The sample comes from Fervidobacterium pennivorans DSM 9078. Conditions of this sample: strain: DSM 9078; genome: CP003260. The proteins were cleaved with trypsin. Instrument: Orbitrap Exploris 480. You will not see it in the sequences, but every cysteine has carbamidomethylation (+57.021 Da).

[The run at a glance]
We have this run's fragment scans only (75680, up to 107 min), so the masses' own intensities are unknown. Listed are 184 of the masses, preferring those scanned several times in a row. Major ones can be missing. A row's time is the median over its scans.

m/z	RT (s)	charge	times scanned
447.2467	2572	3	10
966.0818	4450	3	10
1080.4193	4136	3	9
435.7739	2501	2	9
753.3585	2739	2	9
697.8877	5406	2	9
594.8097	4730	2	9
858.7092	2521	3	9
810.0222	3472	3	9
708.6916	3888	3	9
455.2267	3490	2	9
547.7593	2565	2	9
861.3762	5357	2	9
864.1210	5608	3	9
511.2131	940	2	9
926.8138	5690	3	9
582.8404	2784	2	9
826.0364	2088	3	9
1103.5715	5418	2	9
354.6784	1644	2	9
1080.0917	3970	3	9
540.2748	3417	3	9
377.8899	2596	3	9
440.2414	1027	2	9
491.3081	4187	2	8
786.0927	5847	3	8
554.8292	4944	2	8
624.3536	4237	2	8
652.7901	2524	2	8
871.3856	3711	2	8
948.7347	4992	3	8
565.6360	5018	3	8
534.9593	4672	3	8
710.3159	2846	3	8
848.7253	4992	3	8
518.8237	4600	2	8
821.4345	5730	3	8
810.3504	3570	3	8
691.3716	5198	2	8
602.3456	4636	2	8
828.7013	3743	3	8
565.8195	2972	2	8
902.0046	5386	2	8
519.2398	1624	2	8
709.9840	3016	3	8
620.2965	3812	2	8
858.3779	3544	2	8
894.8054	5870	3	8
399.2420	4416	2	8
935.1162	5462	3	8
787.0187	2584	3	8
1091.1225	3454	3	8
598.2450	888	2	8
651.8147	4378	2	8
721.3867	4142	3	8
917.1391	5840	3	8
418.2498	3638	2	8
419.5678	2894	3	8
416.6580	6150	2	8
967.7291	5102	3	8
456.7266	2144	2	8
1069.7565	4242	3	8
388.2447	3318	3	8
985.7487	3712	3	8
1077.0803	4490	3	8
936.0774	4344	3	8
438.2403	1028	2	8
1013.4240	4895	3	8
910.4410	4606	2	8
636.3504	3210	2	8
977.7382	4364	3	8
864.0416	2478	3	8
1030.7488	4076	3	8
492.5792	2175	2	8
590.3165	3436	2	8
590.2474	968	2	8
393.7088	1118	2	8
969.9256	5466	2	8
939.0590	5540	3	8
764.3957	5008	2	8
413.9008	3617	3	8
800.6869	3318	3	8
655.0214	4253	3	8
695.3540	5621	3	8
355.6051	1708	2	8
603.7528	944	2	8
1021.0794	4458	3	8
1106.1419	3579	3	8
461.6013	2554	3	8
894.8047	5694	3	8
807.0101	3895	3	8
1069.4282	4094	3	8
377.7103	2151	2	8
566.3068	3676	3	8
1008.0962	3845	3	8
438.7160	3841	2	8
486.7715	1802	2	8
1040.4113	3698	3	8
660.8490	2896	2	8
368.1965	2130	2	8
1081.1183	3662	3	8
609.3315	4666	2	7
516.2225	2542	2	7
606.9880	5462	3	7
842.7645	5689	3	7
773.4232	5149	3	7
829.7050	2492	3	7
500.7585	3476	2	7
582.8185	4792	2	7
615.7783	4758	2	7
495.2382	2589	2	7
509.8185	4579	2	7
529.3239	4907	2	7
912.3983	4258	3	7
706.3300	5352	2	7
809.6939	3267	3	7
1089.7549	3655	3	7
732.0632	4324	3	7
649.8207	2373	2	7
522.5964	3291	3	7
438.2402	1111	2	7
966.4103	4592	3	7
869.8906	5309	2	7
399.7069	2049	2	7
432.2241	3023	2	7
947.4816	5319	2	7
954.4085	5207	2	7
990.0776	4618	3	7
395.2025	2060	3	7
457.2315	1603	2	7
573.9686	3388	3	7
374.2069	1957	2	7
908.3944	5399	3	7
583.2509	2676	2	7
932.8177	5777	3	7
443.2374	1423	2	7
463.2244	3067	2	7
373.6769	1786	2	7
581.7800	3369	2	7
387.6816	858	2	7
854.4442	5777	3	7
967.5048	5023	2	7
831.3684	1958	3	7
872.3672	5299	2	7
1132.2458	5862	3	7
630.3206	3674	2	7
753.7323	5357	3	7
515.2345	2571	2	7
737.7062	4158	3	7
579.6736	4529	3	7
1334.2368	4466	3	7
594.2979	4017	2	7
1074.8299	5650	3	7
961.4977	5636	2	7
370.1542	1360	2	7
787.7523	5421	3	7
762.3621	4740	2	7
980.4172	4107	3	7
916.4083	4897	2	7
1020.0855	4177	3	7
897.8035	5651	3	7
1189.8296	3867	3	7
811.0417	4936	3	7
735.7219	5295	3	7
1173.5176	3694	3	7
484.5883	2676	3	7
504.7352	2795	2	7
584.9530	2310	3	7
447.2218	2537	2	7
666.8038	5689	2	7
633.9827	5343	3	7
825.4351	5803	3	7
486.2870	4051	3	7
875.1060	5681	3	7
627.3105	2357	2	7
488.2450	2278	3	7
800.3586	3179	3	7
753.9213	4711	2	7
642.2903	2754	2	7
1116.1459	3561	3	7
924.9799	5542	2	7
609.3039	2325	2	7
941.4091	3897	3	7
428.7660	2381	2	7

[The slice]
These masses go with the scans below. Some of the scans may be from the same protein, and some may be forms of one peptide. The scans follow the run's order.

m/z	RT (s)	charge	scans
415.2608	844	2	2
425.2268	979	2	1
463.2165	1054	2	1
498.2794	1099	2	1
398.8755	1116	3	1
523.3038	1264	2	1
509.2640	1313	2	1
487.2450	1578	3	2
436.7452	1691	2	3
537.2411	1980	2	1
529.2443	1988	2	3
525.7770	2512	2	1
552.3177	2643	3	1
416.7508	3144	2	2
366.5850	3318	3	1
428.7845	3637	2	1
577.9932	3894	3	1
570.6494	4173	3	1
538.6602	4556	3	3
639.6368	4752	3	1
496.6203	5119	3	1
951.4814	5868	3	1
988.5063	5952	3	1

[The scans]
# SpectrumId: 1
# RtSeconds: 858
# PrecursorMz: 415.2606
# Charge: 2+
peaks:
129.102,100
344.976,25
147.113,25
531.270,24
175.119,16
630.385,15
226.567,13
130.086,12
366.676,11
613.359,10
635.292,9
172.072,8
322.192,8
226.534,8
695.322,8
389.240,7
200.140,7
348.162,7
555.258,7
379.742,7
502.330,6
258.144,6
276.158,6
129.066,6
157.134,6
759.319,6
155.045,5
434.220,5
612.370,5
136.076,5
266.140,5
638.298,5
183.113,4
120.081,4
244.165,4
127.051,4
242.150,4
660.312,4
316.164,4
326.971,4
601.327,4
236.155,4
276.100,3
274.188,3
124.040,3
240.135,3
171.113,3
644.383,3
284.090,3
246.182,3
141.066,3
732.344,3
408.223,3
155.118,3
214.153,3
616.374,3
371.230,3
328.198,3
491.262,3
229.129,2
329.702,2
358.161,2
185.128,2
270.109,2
Matched peaks:
147.11,y_1
276.16,y_2
389.24,y_3
502.33,y_4
630.39,y_5
379.74,y_6 2+
200.14,b_2
328.20,b_3
129.10,y_1-H2O
130.09,y_1-NH3
258.14,y_2-H2O
371.23,y_3-H2O
612.37,y_5-H2O
613.36,y_5-NH3
183.11,b_2-NH3
Proposed peptides:
1) AKQILEK: almost certain
Source protein: ATP-dependent zinc metalloprotease FtsH (ftsH, H9UAJ7)
Further peaks fit a co-eluting peptide: AGM(+15.99)M(+15.99)NFK [z=2] - b_2 129.07, b_3 276.10, y_3 408.22, y_4 555.26, y_6 759.32

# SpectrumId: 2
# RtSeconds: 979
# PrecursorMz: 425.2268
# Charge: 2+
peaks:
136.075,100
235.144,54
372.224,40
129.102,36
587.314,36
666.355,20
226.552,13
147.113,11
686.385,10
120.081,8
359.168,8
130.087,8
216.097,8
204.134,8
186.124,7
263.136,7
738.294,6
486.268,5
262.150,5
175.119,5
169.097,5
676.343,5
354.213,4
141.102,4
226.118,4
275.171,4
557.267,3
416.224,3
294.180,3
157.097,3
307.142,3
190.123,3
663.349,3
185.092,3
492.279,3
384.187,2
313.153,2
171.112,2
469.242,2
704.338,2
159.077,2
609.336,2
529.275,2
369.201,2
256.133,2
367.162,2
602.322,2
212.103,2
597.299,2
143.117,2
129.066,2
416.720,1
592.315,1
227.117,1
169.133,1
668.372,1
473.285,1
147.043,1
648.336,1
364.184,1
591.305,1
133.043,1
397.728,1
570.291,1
Matched peaks:
147.11,y_1
204.13,y_2
275.17,y_3
372.22,y_4
486.27,y_5
587.31,y_6
686.39,y_7
263.14,b_2
364.18,b_3
129.10,y_1-H2O
130.09,y_1-NH3
186.12,y_2-H2O
354.21,y_4-H2O
469.24,y_5-NH3
570.29,y_6-NH3
668.37,y_7-H2O
557.27,b_5-H2O
235.14,a_2
416.22,precursor-H2O 2+
129.07,int(AG)
141.10,int(PA-CO)
169.10,int(PA)
212.10,int(NP)
216.10,int(TN)
226.12,int(PAG)
384.19,int(TNPA)
136.08,immonium Y
Proposed peptides:
1) YVTNPAGK: almost certain
Source protein: Bifunctional protein FolD (folD, H9UE70)

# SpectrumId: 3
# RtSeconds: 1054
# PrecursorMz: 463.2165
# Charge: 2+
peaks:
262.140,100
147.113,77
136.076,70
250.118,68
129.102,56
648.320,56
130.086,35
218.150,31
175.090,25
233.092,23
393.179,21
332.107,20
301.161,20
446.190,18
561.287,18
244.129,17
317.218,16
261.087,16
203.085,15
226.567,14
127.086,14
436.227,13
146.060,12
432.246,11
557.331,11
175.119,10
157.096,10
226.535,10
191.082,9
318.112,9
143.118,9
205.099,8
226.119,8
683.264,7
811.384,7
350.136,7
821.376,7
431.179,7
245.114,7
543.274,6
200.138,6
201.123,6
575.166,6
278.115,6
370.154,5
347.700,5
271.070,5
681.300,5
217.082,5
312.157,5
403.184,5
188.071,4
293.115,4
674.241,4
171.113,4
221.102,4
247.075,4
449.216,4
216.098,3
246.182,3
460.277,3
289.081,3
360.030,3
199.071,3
Matched peaks:
147.11,y_1
218.15,y_2
317.22,y_3
432.25,y_4
561.29,y_5
648.32,y_6
811.38,y_7
278.12,b_2
129.10,y_1-H2O
130.09,y_1-NH3
200.14,y_2-H2O
201.12,y_2-NH3
543.27,y_5-H2O
261.09,b_2-NH3
250.12,a_2
143.12,int(VA-CO)
171.11,int(VA)
199.07,int(SE-H2O)
217.08,int(SE)
332.11,int(SED)
431.18,int(SEDV)
136.08,immonium Y
Proposed peptides:
1) NYSEDVAK: almost certain
Source protein: ATP-dependent zinc metalloprotease FtsH (ftsH, H9UAJ7)

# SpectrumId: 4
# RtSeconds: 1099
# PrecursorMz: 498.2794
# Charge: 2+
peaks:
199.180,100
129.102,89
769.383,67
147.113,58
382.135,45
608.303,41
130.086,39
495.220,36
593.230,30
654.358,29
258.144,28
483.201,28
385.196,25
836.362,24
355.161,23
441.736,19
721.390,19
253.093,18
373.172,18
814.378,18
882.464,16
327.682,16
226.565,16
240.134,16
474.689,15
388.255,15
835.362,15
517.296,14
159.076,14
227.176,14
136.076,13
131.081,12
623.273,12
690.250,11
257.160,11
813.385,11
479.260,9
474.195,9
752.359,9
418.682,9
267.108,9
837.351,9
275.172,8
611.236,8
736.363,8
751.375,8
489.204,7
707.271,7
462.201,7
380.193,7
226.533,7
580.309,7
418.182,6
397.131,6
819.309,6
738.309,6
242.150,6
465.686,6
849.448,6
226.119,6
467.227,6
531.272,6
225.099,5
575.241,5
Matched peaks:
147.11,y_1
275.17,y_2
388.26,y_3
517.30,y_4
654.36,y_5
327.68,y_5 2+
769.38,y_6
385.20,y_6 2+
882.46,y_7
441.74,y_7 2+
227.18,b_2
479.26,b_4
240.13,b_4 2+
608.30,b_5
721.39,b_6
849.45,b_7
129.10,y_1-H2O
130.09,y_1-NH3
257.16,y_2-H2O
258.14,y_2-NH3
751.38,y_6-H2O
752.36,y_6-NH3
199.18,a_2
580.31,a_5
225.10,int(DH-CO)
242.15,int(IQ)
253.09,int(DH)
267.11,int(HE)
380.19,int(HEI)
382.14,int(DHE)
495.22,int(IDHE)
Proposed peptides:
1) LIDHEIQK: almost certain
Source protein: ATP-dependent zinc metalloprotease FtsH (ftsH, H9UAJ7)

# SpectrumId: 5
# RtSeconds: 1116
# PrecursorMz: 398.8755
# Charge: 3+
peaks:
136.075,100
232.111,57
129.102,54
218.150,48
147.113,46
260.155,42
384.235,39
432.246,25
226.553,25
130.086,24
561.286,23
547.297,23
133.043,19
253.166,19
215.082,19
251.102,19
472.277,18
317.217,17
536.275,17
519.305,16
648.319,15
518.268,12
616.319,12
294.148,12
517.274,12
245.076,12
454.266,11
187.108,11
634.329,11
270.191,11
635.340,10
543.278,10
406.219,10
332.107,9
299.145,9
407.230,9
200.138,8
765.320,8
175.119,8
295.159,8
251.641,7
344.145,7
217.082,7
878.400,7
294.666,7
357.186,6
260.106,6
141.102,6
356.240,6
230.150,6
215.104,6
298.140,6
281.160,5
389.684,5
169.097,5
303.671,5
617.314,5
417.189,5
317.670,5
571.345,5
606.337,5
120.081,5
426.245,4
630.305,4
Relative to scan 3, this peptide measures about 269.19 Da heavier. Shared peaks include scan 3's y_1, y_2, y_3, y_4, y_5 and y_6. Moved by the same mass: scan 3's b_2 to 547.30 (b_4 here).
Matched peaks:
147.11,y_1
218.15,y_2
317.22,y_3
432.25,y_4
561.29,y_5
648.32,y_6
270.19,b_2
384.24,b_3
547.30,b_4
634.33,b_5
317.67,b_5 2+
878.40,b_7
129.10,y_1-H2O
130.09,y_1-NH3
200.14,y_2-H2O
543.28,y_5-H2O
630.31,y_6-H2O
253.17,b_2-NH3
616.32,b_5-H2O
356.24,a_3
519.31,a_4
606.34,a_5
187.11,int(DV-CO)
215.10,int(DV)
217.08,int(SE)
245.08,int(ED)
251.10,int(YS)
332.11,int(SED)
344.15,int(EDV)
136.08,immonium Y
Proposed peptides:
1) IRNYSEDVAK: almost certain
Source protein: ATP-dependent zinc metalloprotease FtsH (ftsH, H9UAJ7)

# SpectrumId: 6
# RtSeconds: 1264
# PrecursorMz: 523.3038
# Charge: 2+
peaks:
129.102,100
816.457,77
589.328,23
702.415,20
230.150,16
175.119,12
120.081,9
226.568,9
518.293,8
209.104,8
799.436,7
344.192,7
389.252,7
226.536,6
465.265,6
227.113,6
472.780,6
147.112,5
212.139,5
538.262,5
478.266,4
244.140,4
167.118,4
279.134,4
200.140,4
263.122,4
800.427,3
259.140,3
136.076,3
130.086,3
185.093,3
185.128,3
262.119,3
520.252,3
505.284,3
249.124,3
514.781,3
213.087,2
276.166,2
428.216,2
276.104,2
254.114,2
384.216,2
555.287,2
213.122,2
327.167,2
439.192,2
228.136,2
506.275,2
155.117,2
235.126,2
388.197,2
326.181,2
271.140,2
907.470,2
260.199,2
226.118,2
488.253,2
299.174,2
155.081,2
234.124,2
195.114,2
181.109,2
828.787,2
Matched peaks:
175.12,y_1
276.17,y_2
389.25,y_3
518.29,y_4
589.33,y_5
702.42,y_6
816.46,y_7
472.78,y_8 2+
230.15,b_2
344.19,b_3
259.14,y_2-NH3
799.44,y_7-NH3
212.14,b_2-H2O
213.12,b_2-NH3
326.18,b_3-H2O
327.17,b_3-NH3
185.13,int(LA)
200.14,int(NL-CO)
228.14,int(NL)
299.17,int(NLA)
428.22,int(NLAE)
Proposed peptides:
1) TKNLAEITR: almost certain
Source protein: Bifunctional protein FolD (folD, H9UE70)

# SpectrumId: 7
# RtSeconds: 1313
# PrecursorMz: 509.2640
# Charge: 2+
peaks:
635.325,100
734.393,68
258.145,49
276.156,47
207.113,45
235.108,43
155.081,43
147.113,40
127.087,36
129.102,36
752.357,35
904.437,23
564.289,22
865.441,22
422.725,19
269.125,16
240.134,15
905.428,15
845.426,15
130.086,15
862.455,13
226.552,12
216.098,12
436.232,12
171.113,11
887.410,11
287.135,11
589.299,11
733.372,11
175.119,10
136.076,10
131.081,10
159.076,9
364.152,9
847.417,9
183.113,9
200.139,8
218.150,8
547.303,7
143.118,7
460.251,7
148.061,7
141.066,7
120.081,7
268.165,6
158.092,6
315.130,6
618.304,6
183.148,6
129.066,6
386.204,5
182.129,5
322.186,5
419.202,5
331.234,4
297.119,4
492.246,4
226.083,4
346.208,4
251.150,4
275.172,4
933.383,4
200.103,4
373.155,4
Matched peaks:
147.11,y_1
218.15,y_2
331.23,y_3
547.30,y_5
733.37,y_7
847.42,y_8
904.44,y_9
171.11,b_2
129.10,y_1-H2O
130.09,y_1-NH3
200.14,y_2-H2O
887.41,y_9-NH3
143.12,a_2
Proposed peptides:
1) LGNGETDIAK: highly likely
Source protein: ATP-dependent zinc metalloprotease FtsH (ftsH, H9UAJ7)

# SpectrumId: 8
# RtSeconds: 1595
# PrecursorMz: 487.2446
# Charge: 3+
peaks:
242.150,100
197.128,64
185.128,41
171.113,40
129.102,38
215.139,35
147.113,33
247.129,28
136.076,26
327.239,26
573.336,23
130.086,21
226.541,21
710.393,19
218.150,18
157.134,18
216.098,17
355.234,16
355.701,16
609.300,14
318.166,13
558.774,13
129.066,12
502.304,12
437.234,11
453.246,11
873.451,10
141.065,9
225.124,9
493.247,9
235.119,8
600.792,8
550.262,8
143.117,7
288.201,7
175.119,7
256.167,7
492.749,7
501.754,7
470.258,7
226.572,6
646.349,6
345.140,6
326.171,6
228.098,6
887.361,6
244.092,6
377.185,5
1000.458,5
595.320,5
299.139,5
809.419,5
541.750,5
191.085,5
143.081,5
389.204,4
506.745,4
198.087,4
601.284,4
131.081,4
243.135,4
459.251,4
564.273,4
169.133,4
Matched peaks:
147.11,y_1
218.15,y_2
502.30,y_5
573.34,y_6
710.39,y_7
355.70,y_7 2+
873.45,y_8
437.23,y_8 2+
501.75,y_9 2+
558.77,y_10 2+
609.30,y_11 2+
243.14,b_2
129.10,y_1-H2O
130.09,y_1-NH3
492.75,y_9-H2O 2+
493.25,y_9-NH3 2+
550.26,y_10-NH3 2+
600.79,y_11-NH3 2+
225.12,b_2-H2O
326.17,b_3-H2O
215.14,a_2
345.14,int(TNE)
136.08,immonium Y
Proposed peptides:
1) ELTNEYHAGNIAK: almost certain
Source protein: Alanine--tRNA ligase (alaS, H9U9P0)

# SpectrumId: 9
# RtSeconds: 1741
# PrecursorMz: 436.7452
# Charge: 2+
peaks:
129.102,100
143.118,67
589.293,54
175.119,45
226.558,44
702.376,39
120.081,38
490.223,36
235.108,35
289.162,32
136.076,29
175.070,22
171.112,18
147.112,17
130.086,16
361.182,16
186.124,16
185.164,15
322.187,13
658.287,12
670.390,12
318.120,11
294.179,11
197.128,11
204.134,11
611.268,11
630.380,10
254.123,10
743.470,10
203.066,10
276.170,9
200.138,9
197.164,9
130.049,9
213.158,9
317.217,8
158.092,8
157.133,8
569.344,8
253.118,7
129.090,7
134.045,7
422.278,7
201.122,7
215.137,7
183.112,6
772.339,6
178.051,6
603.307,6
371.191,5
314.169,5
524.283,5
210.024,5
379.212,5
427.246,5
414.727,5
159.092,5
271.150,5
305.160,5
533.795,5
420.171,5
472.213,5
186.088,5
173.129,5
Matched peaks:
175.12,y_1
361.18,y_3
490.22,y_4
589.29,y_5
702.38,y_6
171.11,b_2
158.09,y_1-NH3
472.21,y_4-H2O
143.12,a_2
Proposed peptides:
1) GIIVEGER: almost certain
Source protein: ATP-dependent zinc metalloprotease FtsH (ftsH, H9UAJ7)

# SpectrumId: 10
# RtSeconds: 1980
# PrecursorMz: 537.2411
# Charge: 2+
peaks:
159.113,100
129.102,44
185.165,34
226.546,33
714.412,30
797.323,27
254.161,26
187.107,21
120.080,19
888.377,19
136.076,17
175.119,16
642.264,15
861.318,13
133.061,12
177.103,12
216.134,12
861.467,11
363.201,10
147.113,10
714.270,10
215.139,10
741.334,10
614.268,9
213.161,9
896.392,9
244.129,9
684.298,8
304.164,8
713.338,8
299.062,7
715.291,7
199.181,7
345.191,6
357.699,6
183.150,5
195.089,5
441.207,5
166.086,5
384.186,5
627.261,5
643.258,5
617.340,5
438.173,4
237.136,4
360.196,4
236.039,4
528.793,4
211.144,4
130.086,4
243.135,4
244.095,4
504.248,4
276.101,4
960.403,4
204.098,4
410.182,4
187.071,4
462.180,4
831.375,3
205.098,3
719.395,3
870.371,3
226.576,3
Matched peaks:
175.12,y_1
304.16,y_2
627.26,y_4
861.32,y_6
960.40,y_7
213.16,b_2
360.20,b_3
797.32,y_6-CH4SO
896.39,y_7-CH4SO
185.17,a_2
136.08,immonium Y
Proposed peptides:
1) IVM(+15.99)SCYER: almost certain
Source protein: ATP-dependent zinc metalloprotease FtsH (ftsH, H9UAJ7)

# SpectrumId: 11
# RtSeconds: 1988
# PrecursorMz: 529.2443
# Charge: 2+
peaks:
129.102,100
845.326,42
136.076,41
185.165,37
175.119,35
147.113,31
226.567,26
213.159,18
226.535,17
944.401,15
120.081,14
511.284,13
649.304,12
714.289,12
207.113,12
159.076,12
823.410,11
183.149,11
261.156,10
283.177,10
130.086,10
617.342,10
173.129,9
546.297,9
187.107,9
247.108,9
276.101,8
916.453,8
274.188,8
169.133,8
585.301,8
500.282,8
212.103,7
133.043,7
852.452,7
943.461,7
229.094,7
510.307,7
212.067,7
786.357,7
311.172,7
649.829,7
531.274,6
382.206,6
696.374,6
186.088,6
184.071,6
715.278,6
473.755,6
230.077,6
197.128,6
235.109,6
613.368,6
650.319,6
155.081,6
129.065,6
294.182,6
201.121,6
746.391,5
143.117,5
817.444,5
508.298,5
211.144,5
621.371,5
Relative to scan 10, the neutral mass is about 15.99 Da lighter. Shared peaks include scan 10's b_2 and y_1. Moved by the same mass: scan 10's y_6 to 845.33, y_7 to 944.40.
Matched peaks:
175.12,y_1
714.29,y_5
845.33,y_6
944.40,y_7
213.16,b_2
185.17,a_2
133.04,immonium C(cam)
136.08,immonium Y
Proposed peptides:
1) IVMSCYER: highly likely
Source protein: ATP-dependent zinc metalloprotease FtsH (ftsH, H9UAJ7)

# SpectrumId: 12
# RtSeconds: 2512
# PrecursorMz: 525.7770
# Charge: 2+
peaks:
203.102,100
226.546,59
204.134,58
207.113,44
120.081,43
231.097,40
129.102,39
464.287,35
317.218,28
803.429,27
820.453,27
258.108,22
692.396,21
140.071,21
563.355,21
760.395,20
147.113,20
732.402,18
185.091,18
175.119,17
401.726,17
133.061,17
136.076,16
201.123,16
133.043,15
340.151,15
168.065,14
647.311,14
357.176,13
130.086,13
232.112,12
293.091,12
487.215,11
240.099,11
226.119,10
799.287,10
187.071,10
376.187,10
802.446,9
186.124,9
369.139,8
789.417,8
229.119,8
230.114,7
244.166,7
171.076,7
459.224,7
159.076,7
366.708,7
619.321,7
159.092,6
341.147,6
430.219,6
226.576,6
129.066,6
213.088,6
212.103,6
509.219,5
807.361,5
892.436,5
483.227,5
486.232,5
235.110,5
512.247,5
Matched peaks:
147.11,y_1
204.13,y_2
317.22,y_3
464.29,y_4
563.36,y_5
692.40,y_6
820.45,y_7
231.10,b_2
129.10,y_1-H2O
130.09,y_1-NH3
186.12,y_2-H2O
802.45,y_7-H2O
803.43,y_7-NH3
401.73,y_7-H2O 2+
213.09,b_2-H2O
341.15,b_3-H2O
203.10,a_2
201.12,int(EV-CO)
229.12,int(EV)
230.11,int(EQ-CO)
240.10,int(EQ-H2O)
258.11,int(EQ)
357.18,int(QEV)
376.19,int(EVF)
120.08,immonium F
Proposed peptides:
1) TEQEVFLGK: almost certain
Source protein: ATP-dependent zinc metalloprotease FtsH (ftsH, H9UAJ7)

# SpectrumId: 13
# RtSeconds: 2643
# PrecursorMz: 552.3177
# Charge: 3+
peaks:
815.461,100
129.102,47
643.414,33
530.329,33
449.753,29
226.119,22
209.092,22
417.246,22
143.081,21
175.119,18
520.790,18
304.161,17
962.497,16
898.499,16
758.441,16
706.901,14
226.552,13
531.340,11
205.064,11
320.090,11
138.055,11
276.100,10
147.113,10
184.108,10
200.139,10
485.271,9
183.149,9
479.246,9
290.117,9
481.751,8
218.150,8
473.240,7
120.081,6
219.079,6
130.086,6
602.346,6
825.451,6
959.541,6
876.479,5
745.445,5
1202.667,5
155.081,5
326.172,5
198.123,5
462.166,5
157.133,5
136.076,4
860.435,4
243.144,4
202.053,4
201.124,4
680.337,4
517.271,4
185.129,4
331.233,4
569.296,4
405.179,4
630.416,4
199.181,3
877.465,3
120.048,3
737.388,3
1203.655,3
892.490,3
Matched peaks:
147.11,y_1
218.15,y_2
331.23,y_3
630.42,y_6
745.45,y_7
959.54,y_9
1202.67,y_11
706.90,y_13 2+
243.14,b_2
129.10,y_1-H2O
130.09,y_1-NH3
200.14,y_2-H2O
201.12,y_2-NH3
226.12,b_2-NH3
892.49,b_8-H2O
Proposed peptides:
1) NKPIDKDVDVSLLAK: highly likely
Source protein: ATP-dependent zinc metalloprotease FtsH (ftsH, H9UAJ7)
Further peaks fit a co-eluting peptide: AAM(+15.99)GDILIER [z=2] - b_2 143.08, y_1 175.12, b_3 290.12, y_2 304.16, y_3 417.25, b_5 462.17, y_4 530.33, y_5 643.41, y_6 758.44, y_7 815.46, y_8 962.50

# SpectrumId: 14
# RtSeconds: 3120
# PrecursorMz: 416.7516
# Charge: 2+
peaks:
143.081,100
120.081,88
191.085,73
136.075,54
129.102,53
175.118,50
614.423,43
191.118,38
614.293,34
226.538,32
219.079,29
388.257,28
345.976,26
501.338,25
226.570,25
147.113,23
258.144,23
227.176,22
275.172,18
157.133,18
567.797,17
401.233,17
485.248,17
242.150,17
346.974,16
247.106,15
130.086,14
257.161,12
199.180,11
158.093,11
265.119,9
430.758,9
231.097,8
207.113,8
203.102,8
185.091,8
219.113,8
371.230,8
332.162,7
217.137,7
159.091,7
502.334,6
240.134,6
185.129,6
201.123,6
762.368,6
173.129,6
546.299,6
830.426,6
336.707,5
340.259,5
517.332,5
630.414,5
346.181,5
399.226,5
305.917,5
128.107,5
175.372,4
Matched peaks:
147.11,y_1
275.17,y_2
388.26,y_3
501.34,y_4
614.42,y_5
219.08,b_2
332.16,b_3
129.10,y_1-H2O
130.09,y_1-NH3
257.16,y_2-H2O
258.14,y_2-NH3
371.23,y_3-NH3
191.09,a_2
340.26,int(LLL)
Proposed peptides:
1) SMLLLQK: almost certain
Source protein: Bifunctional protein FolD (folD, H9UE70)

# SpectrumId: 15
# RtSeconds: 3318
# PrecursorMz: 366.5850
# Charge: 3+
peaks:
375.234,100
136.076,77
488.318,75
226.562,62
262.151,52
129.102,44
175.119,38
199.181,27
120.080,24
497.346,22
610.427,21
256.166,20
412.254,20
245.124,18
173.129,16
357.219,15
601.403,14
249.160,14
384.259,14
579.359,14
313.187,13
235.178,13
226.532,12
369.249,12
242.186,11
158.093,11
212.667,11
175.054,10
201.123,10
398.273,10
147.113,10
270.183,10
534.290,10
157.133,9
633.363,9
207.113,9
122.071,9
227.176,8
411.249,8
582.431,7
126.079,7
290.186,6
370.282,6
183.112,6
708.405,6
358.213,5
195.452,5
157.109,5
Matched peaks:
175.12,y_1
262.15,y_2
375.23,y_3
488.32,y_4
601.40,y_5
242.19,b_2
398.27,b_4
497.35,b_5
610.43,b_6
157.11,y_1-H2O
158.09,y_1-NH3
245.12,y_2-NH3
370.28,a_4
582.43,a_6
173.13,int(IS-CO)
183.11,int(IS-H2O)
199.18,int(LL-CO)
201.12,int(IS)
227.18,int(LL)
256.17,int(GVV)
369.25,int(GVVL)
384.26,int(KGVV)
Proposed peptides:
1) IKGVVLLISR: almost certain
Source protein: Alanine--tRNA ligase (alaS, H9U9P0)

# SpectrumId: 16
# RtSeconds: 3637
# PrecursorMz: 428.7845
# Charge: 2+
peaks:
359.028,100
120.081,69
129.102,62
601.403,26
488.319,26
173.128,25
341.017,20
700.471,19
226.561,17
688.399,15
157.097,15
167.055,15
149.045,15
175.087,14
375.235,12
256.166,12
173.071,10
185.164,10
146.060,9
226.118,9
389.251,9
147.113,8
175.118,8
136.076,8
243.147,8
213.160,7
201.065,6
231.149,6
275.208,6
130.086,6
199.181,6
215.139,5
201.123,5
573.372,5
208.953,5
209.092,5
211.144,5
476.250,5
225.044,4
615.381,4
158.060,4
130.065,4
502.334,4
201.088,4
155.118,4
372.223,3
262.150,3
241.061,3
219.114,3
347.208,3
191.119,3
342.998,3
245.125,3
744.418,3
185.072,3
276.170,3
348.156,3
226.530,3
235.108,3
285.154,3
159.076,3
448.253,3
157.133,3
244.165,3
Relative to scan 15, the neutral mass is about 241.18 Da lighter. Shared peaks include scan 15's y_1, y_2, y_3, y_4 and y_5. Moved by the same mass: that scan's b_4 to 157.10 (b_2 here), b_5 to 256.17 (b_3 here).
Matched peaks:
175.12,y_1
262.15,y_2
375.24,y_3
488.32,y_4
601.40,y_5
700.47,y_6
157.10,b_2
256.17,b_3
245.13,y_2-NH3
129.10,a_2
Proposed peptides:
1) GVVLLISR: almost certain
Source protein: Alanine--tRNA ligase (alaS, H9U9P0)

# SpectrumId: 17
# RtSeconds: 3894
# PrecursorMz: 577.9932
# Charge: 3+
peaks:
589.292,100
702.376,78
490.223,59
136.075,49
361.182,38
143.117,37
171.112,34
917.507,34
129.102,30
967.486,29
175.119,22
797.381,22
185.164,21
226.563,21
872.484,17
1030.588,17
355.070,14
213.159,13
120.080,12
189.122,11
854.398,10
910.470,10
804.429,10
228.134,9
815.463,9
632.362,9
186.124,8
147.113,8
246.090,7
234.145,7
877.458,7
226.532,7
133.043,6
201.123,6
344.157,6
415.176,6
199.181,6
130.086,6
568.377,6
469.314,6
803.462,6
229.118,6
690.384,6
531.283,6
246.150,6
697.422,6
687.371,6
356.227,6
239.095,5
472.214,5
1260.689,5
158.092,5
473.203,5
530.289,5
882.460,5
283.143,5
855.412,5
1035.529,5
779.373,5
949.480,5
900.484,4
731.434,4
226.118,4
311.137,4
Against scan 9, this peptide measures about 859.48 Da heavier. Recurring here: that scan's y_1, y_3, y_4, y_5 and y_6. Shifted by that mass: scan 9's b_2 to 1030.59 (b_9 here).
Matched peaks:
175.12,y_1
361.18,y_3
490.22,y_4
589.29,y_5
702.38,y_6
815.46,y_7
872.48,y_8
228.13,b_2
356.23,b_3
469.31,b_4
568.38,b_5
697.42,b_6
917.51,b_8
1030.59,b_9
158.09,y_1-NH3
344.16,y_3-NH3
472.21,y_4-H2O
473.20,y_4-NH3
900.48,b_8-NH3
143.12,int(GI-CO)
171.11,int(GI)
185.16,int(LV-CO)
201.12,int(VE-CO)
213.16,int(LV)
229.12,int(VE)
136.08,immonium Y
Proposed peptides:
1) INKLVEYGIIVEGER: almost certain
Source protein: ATP-dependent zinc metalloprotease FtsH (ftsH, H9UAJ7)

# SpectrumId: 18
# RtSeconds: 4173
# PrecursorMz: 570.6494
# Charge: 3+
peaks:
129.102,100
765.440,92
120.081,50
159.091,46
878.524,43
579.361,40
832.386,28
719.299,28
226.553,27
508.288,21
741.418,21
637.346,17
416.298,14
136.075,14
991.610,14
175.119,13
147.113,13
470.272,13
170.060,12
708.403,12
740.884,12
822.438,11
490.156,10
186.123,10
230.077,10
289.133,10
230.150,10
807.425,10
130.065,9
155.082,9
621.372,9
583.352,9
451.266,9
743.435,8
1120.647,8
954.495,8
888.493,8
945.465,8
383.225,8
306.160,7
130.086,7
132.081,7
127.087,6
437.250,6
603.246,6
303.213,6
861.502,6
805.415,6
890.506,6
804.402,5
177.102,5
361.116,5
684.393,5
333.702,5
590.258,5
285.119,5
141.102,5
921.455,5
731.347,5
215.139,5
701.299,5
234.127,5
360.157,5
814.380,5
Matched peaks:
175.12,y_1
437.25,y_3
508.29,y_4
621.37,y_5
708.40,y_6
822.44,y_7
470.27,b_4
583.35,b_5
741.42,b_7
888.49,b_8
637.35,b_12 2+
805.42,y_7-NH3
127.09,b_2-NH3 2+
333.70,b_6-H2O 2+
120.08,immonium F
136.08,immonium Y
Proposed peptides:
1) RIEAITGFNSLAYVR: almost certain
Source protein: Alanine--tRNA ligase (alaS, H9U9P0)

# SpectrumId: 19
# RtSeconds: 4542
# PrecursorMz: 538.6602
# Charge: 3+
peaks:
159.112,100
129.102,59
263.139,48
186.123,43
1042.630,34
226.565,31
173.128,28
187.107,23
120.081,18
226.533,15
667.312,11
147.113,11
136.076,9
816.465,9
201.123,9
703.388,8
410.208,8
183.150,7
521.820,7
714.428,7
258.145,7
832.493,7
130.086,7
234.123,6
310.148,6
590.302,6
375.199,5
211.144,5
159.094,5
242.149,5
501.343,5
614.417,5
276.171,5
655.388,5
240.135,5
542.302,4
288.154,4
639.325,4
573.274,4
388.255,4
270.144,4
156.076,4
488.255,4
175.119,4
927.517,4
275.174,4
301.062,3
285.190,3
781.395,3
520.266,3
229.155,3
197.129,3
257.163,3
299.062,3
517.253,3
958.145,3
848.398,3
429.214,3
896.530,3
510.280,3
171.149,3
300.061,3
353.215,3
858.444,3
Against scan 14, the neutral mass is about 781.47 Da heavier. Shared peaks include that scan's y_1, y_2, y_3, y_4 and y_5.
Matched peaks:
147.11,y_1
275.17,y_2
388.26,y_3
501.34,y_4
614.42,y_5
832.49,y_7
1042.63,y_9
521.82,y_9 2+
714.43,y_13 2+
187.11,b_2
288.15,b_3
129.10,y_1-H2O
130.09,y_1-NH3
258.15,y_2-NH3
655.39,y_12-NH3 2+
270.14,b_3-H2O
159.11,a_2
285.19,int(VGK)
429.21,int(PLSM)
542.30,int(PLSML)
Proposed peptides:
1) SVTVGKPLSMLLLQK: almost certain
Source protein: Bifunctional protein FolD (folD, H9UE70)

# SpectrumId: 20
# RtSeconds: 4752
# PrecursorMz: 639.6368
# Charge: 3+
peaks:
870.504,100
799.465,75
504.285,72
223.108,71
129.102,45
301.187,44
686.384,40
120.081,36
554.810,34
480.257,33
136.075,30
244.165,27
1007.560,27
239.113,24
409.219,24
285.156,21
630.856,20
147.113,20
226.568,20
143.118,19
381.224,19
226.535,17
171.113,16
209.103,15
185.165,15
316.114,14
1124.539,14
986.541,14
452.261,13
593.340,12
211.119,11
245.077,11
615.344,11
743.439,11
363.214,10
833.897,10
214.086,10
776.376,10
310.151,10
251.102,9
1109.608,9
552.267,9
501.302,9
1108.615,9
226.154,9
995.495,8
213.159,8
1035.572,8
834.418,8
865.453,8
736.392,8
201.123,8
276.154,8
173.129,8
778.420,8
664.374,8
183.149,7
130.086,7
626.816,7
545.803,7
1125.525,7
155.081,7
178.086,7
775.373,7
Matched peaks:
147.11,y_1
276.15,y_2
552.27,y_4
736.39,y_6
995.50,y_9
1124.54,y_10
626.82,y_11 2+
776.38,y_14 2+
833.90,y_15 2+
251.10,b_2
129.10,y_1-H2O
130.09,y_1-NH3
775.37,b_7-H2O
223.11,a_2
316.11,int(DEA)
120.08,immonium F
136.08,immonium Y
Proposed peptides:
1) SYDEAVKEGAMALFEEK: almost certain
Source protein: Alanine--tRNA ligase (alaS, H9U9P0)

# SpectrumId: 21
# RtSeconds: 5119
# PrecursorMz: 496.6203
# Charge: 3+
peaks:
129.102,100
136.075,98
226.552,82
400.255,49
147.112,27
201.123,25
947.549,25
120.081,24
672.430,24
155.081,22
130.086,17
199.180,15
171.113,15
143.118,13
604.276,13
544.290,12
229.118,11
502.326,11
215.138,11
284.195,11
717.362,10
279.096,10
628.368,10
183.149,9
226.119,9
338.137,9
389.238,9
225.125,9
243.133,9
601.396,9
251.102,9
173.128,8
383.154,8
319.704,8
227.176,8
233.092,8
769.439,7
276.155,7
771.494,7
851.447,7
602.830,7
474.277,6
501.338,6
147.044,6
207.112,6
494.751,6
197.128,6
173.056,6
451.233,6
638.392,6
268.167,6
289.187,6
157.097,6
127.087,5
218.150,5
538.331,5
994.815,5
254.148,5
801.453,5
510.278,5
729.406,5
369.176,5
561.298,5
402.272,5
Matched peaks:
147.11,y_1
276.16,y_2
389.24,y_3
502.33,y_4
601.40,y_5
672.43,y_6
771.49,y_7
604.28,b_5
717.36,b_6
129.10,y_1-H2O
130.09,y_1-NH3
Proposed peptides:
1) TKMDQIVAVLLEK: highly likely
Source protein: ATP-dependent zinc metalloprotease FtsH (ftsH, H9UAJ7)

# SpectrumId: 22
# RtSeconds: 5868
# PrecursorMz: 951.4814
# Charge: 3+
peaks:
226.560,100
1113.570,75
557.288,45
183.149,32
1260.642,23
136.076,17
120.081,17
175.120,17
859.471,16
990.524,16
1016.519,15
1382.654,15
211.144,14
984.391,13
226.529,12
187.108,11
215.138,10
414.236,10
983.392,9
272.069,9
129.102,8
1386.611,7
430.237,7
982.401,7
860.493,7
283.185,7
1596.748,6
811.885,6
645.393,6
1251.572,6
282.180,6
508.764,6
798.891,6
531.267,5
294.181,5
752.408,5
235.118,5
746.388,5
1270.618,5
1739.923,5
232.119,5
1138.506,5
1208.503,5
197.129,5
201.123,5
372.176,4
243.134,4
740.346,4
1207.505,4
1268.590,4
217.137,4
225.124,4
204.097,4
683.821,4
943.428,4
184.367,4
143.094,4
Matched peaks:
175.12,y_1
294.18,y_5 2+
1016.52,y_9
508.76,y_9 2+
1113.57,y_10
557.29,y_10 2+
1260.64,y_11
235.12,b_2
746.39,b_7
859.47,b_8
430.24,b_8 2+
990.52,b_9
1268.59,b_11
1382.65,b_12
740.35,b_13 2+
1251.57,b_11-NH3
183.15,int(PI-CO)
211.14,int(PI)
120.08,immonium F
136.08,immonium Y
Proposed peptides:
1) HPINLGNIMYDNPIFPPCTAEAVLR: almost certain
Source protein: Bifunctional protein FolD (folD, H9UE70)

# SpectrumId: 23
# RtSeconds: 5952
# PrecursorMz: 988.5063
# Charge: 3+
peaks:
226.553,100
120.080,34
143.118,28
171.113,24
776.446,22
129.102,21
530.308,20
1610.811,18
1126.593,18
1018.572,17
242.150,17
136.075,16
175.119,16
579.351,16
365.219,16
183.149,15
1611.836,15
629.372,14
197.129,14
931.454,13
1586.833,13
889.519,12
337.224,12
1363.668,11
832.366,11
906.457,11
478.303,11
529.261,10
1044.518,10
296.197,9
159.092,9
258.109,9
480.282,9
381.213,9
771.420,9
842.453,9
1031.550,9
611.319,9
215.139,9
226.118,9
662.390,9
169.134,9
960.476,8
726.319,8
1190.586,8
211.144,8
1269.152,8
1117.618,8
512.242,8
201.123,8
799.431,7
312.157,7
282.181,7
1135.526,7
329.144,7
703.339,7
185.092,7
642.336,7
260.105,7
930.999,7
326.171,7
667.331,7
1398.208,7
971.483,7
Matched peaks:
175.12,y_1
530.31,y_6
629.37,y_7
776.45,y_8
889.52,y_9
1018.57,y_10
1117.62,y_11
1610.81,y_16
931.00,y_18 2+
1126.59,y_21 2+
171.11,b_2
242.15,b_3
143.12,a_2
258.11,int(AGE)
329.14,int(AGEA)
642.34,int(PFFHI)
120.08,immonium F
Proposed peptides:
1) AVAGEANVPFFHISGSDFVELFVGVGAAR: highly likely
Source protein: ATP-dependent zinc metalloprotease FtsH (ftsH, H9UAJ7)

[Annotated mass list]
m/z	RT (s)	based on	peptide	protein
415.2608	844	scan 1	AKQILEK	ftsH
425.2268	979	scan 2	YVTNPAGK	folD
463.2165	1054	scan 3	NYSEDVAK	ftsH
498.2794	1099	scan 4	LIDHEIQK	ftsH
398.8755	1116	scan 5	IRNYSEDVAK	ftsH
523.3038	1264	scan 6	TKNLAEITR	folD
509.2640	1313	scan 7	LGNGETDIAK	ftsH
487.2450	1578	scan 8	ELTNEYHAGNIAK	alaS
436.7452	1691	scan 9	GIIVEGER	ftsH
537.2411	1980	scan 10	IVM(+15.99)SCYER	ftsH
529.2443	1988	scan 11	IVMSCYER	ftsH
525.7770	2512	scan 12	TEQEVFLGK	ftsH
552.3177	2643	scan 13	NKPIDKDVDVSLLAK	ftsH
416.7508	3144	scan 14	SMLLLQK	folD
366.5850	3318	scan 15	IKGVVLLISR	alaS
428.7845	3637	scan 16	GVVLLISR	alaS
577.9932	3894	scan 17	INKLVEYGIIVEGER	ftsH
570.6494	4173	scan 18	RIEAITGFNSLAYVR	alaS
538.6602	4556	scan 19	SVTVGKPLSMLLLQK	folD
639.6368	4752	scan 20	SYDEAVKEGAMALFEEK	alaS
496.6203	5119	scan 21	TKMDQIVAVLLEK	ftsH
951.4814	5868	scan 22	HPINLGNIMYDNPIFPPCTAEAVLR	folD
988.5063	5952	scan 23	AVAGEANVPFFHISGSDFVELFVGVGAAR	ftsH

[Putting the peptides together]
- Scans 1, 3, 4, 5, 7, 9, 10, 11, 12, 13, 17, 21 and 23: 12 peptides of ATP-dependent zinc metalloprotease FtsH (ftsH, H9UAJ7). These scans cover residues 45-54, 87-101, 212-240, 345-359, 528-536, 541-573 and 576-588 of its 616 residues.
- Scans 2, 6, 14, 19 and 22: 5 peptides of Bifunctional protein FolD (folD, H9UE70). These scans cover residues 114-138, 142-149, 157-171 and 184-192 of its 273 residues.
- Scans 8, 15, 16, 18 and 20: 5 peptides of Alanine--tRNA ligase (alaS, H9U9P0). These scans cover residues 626-642, 688-702, 789-798 and 812-824 of its 867 residues.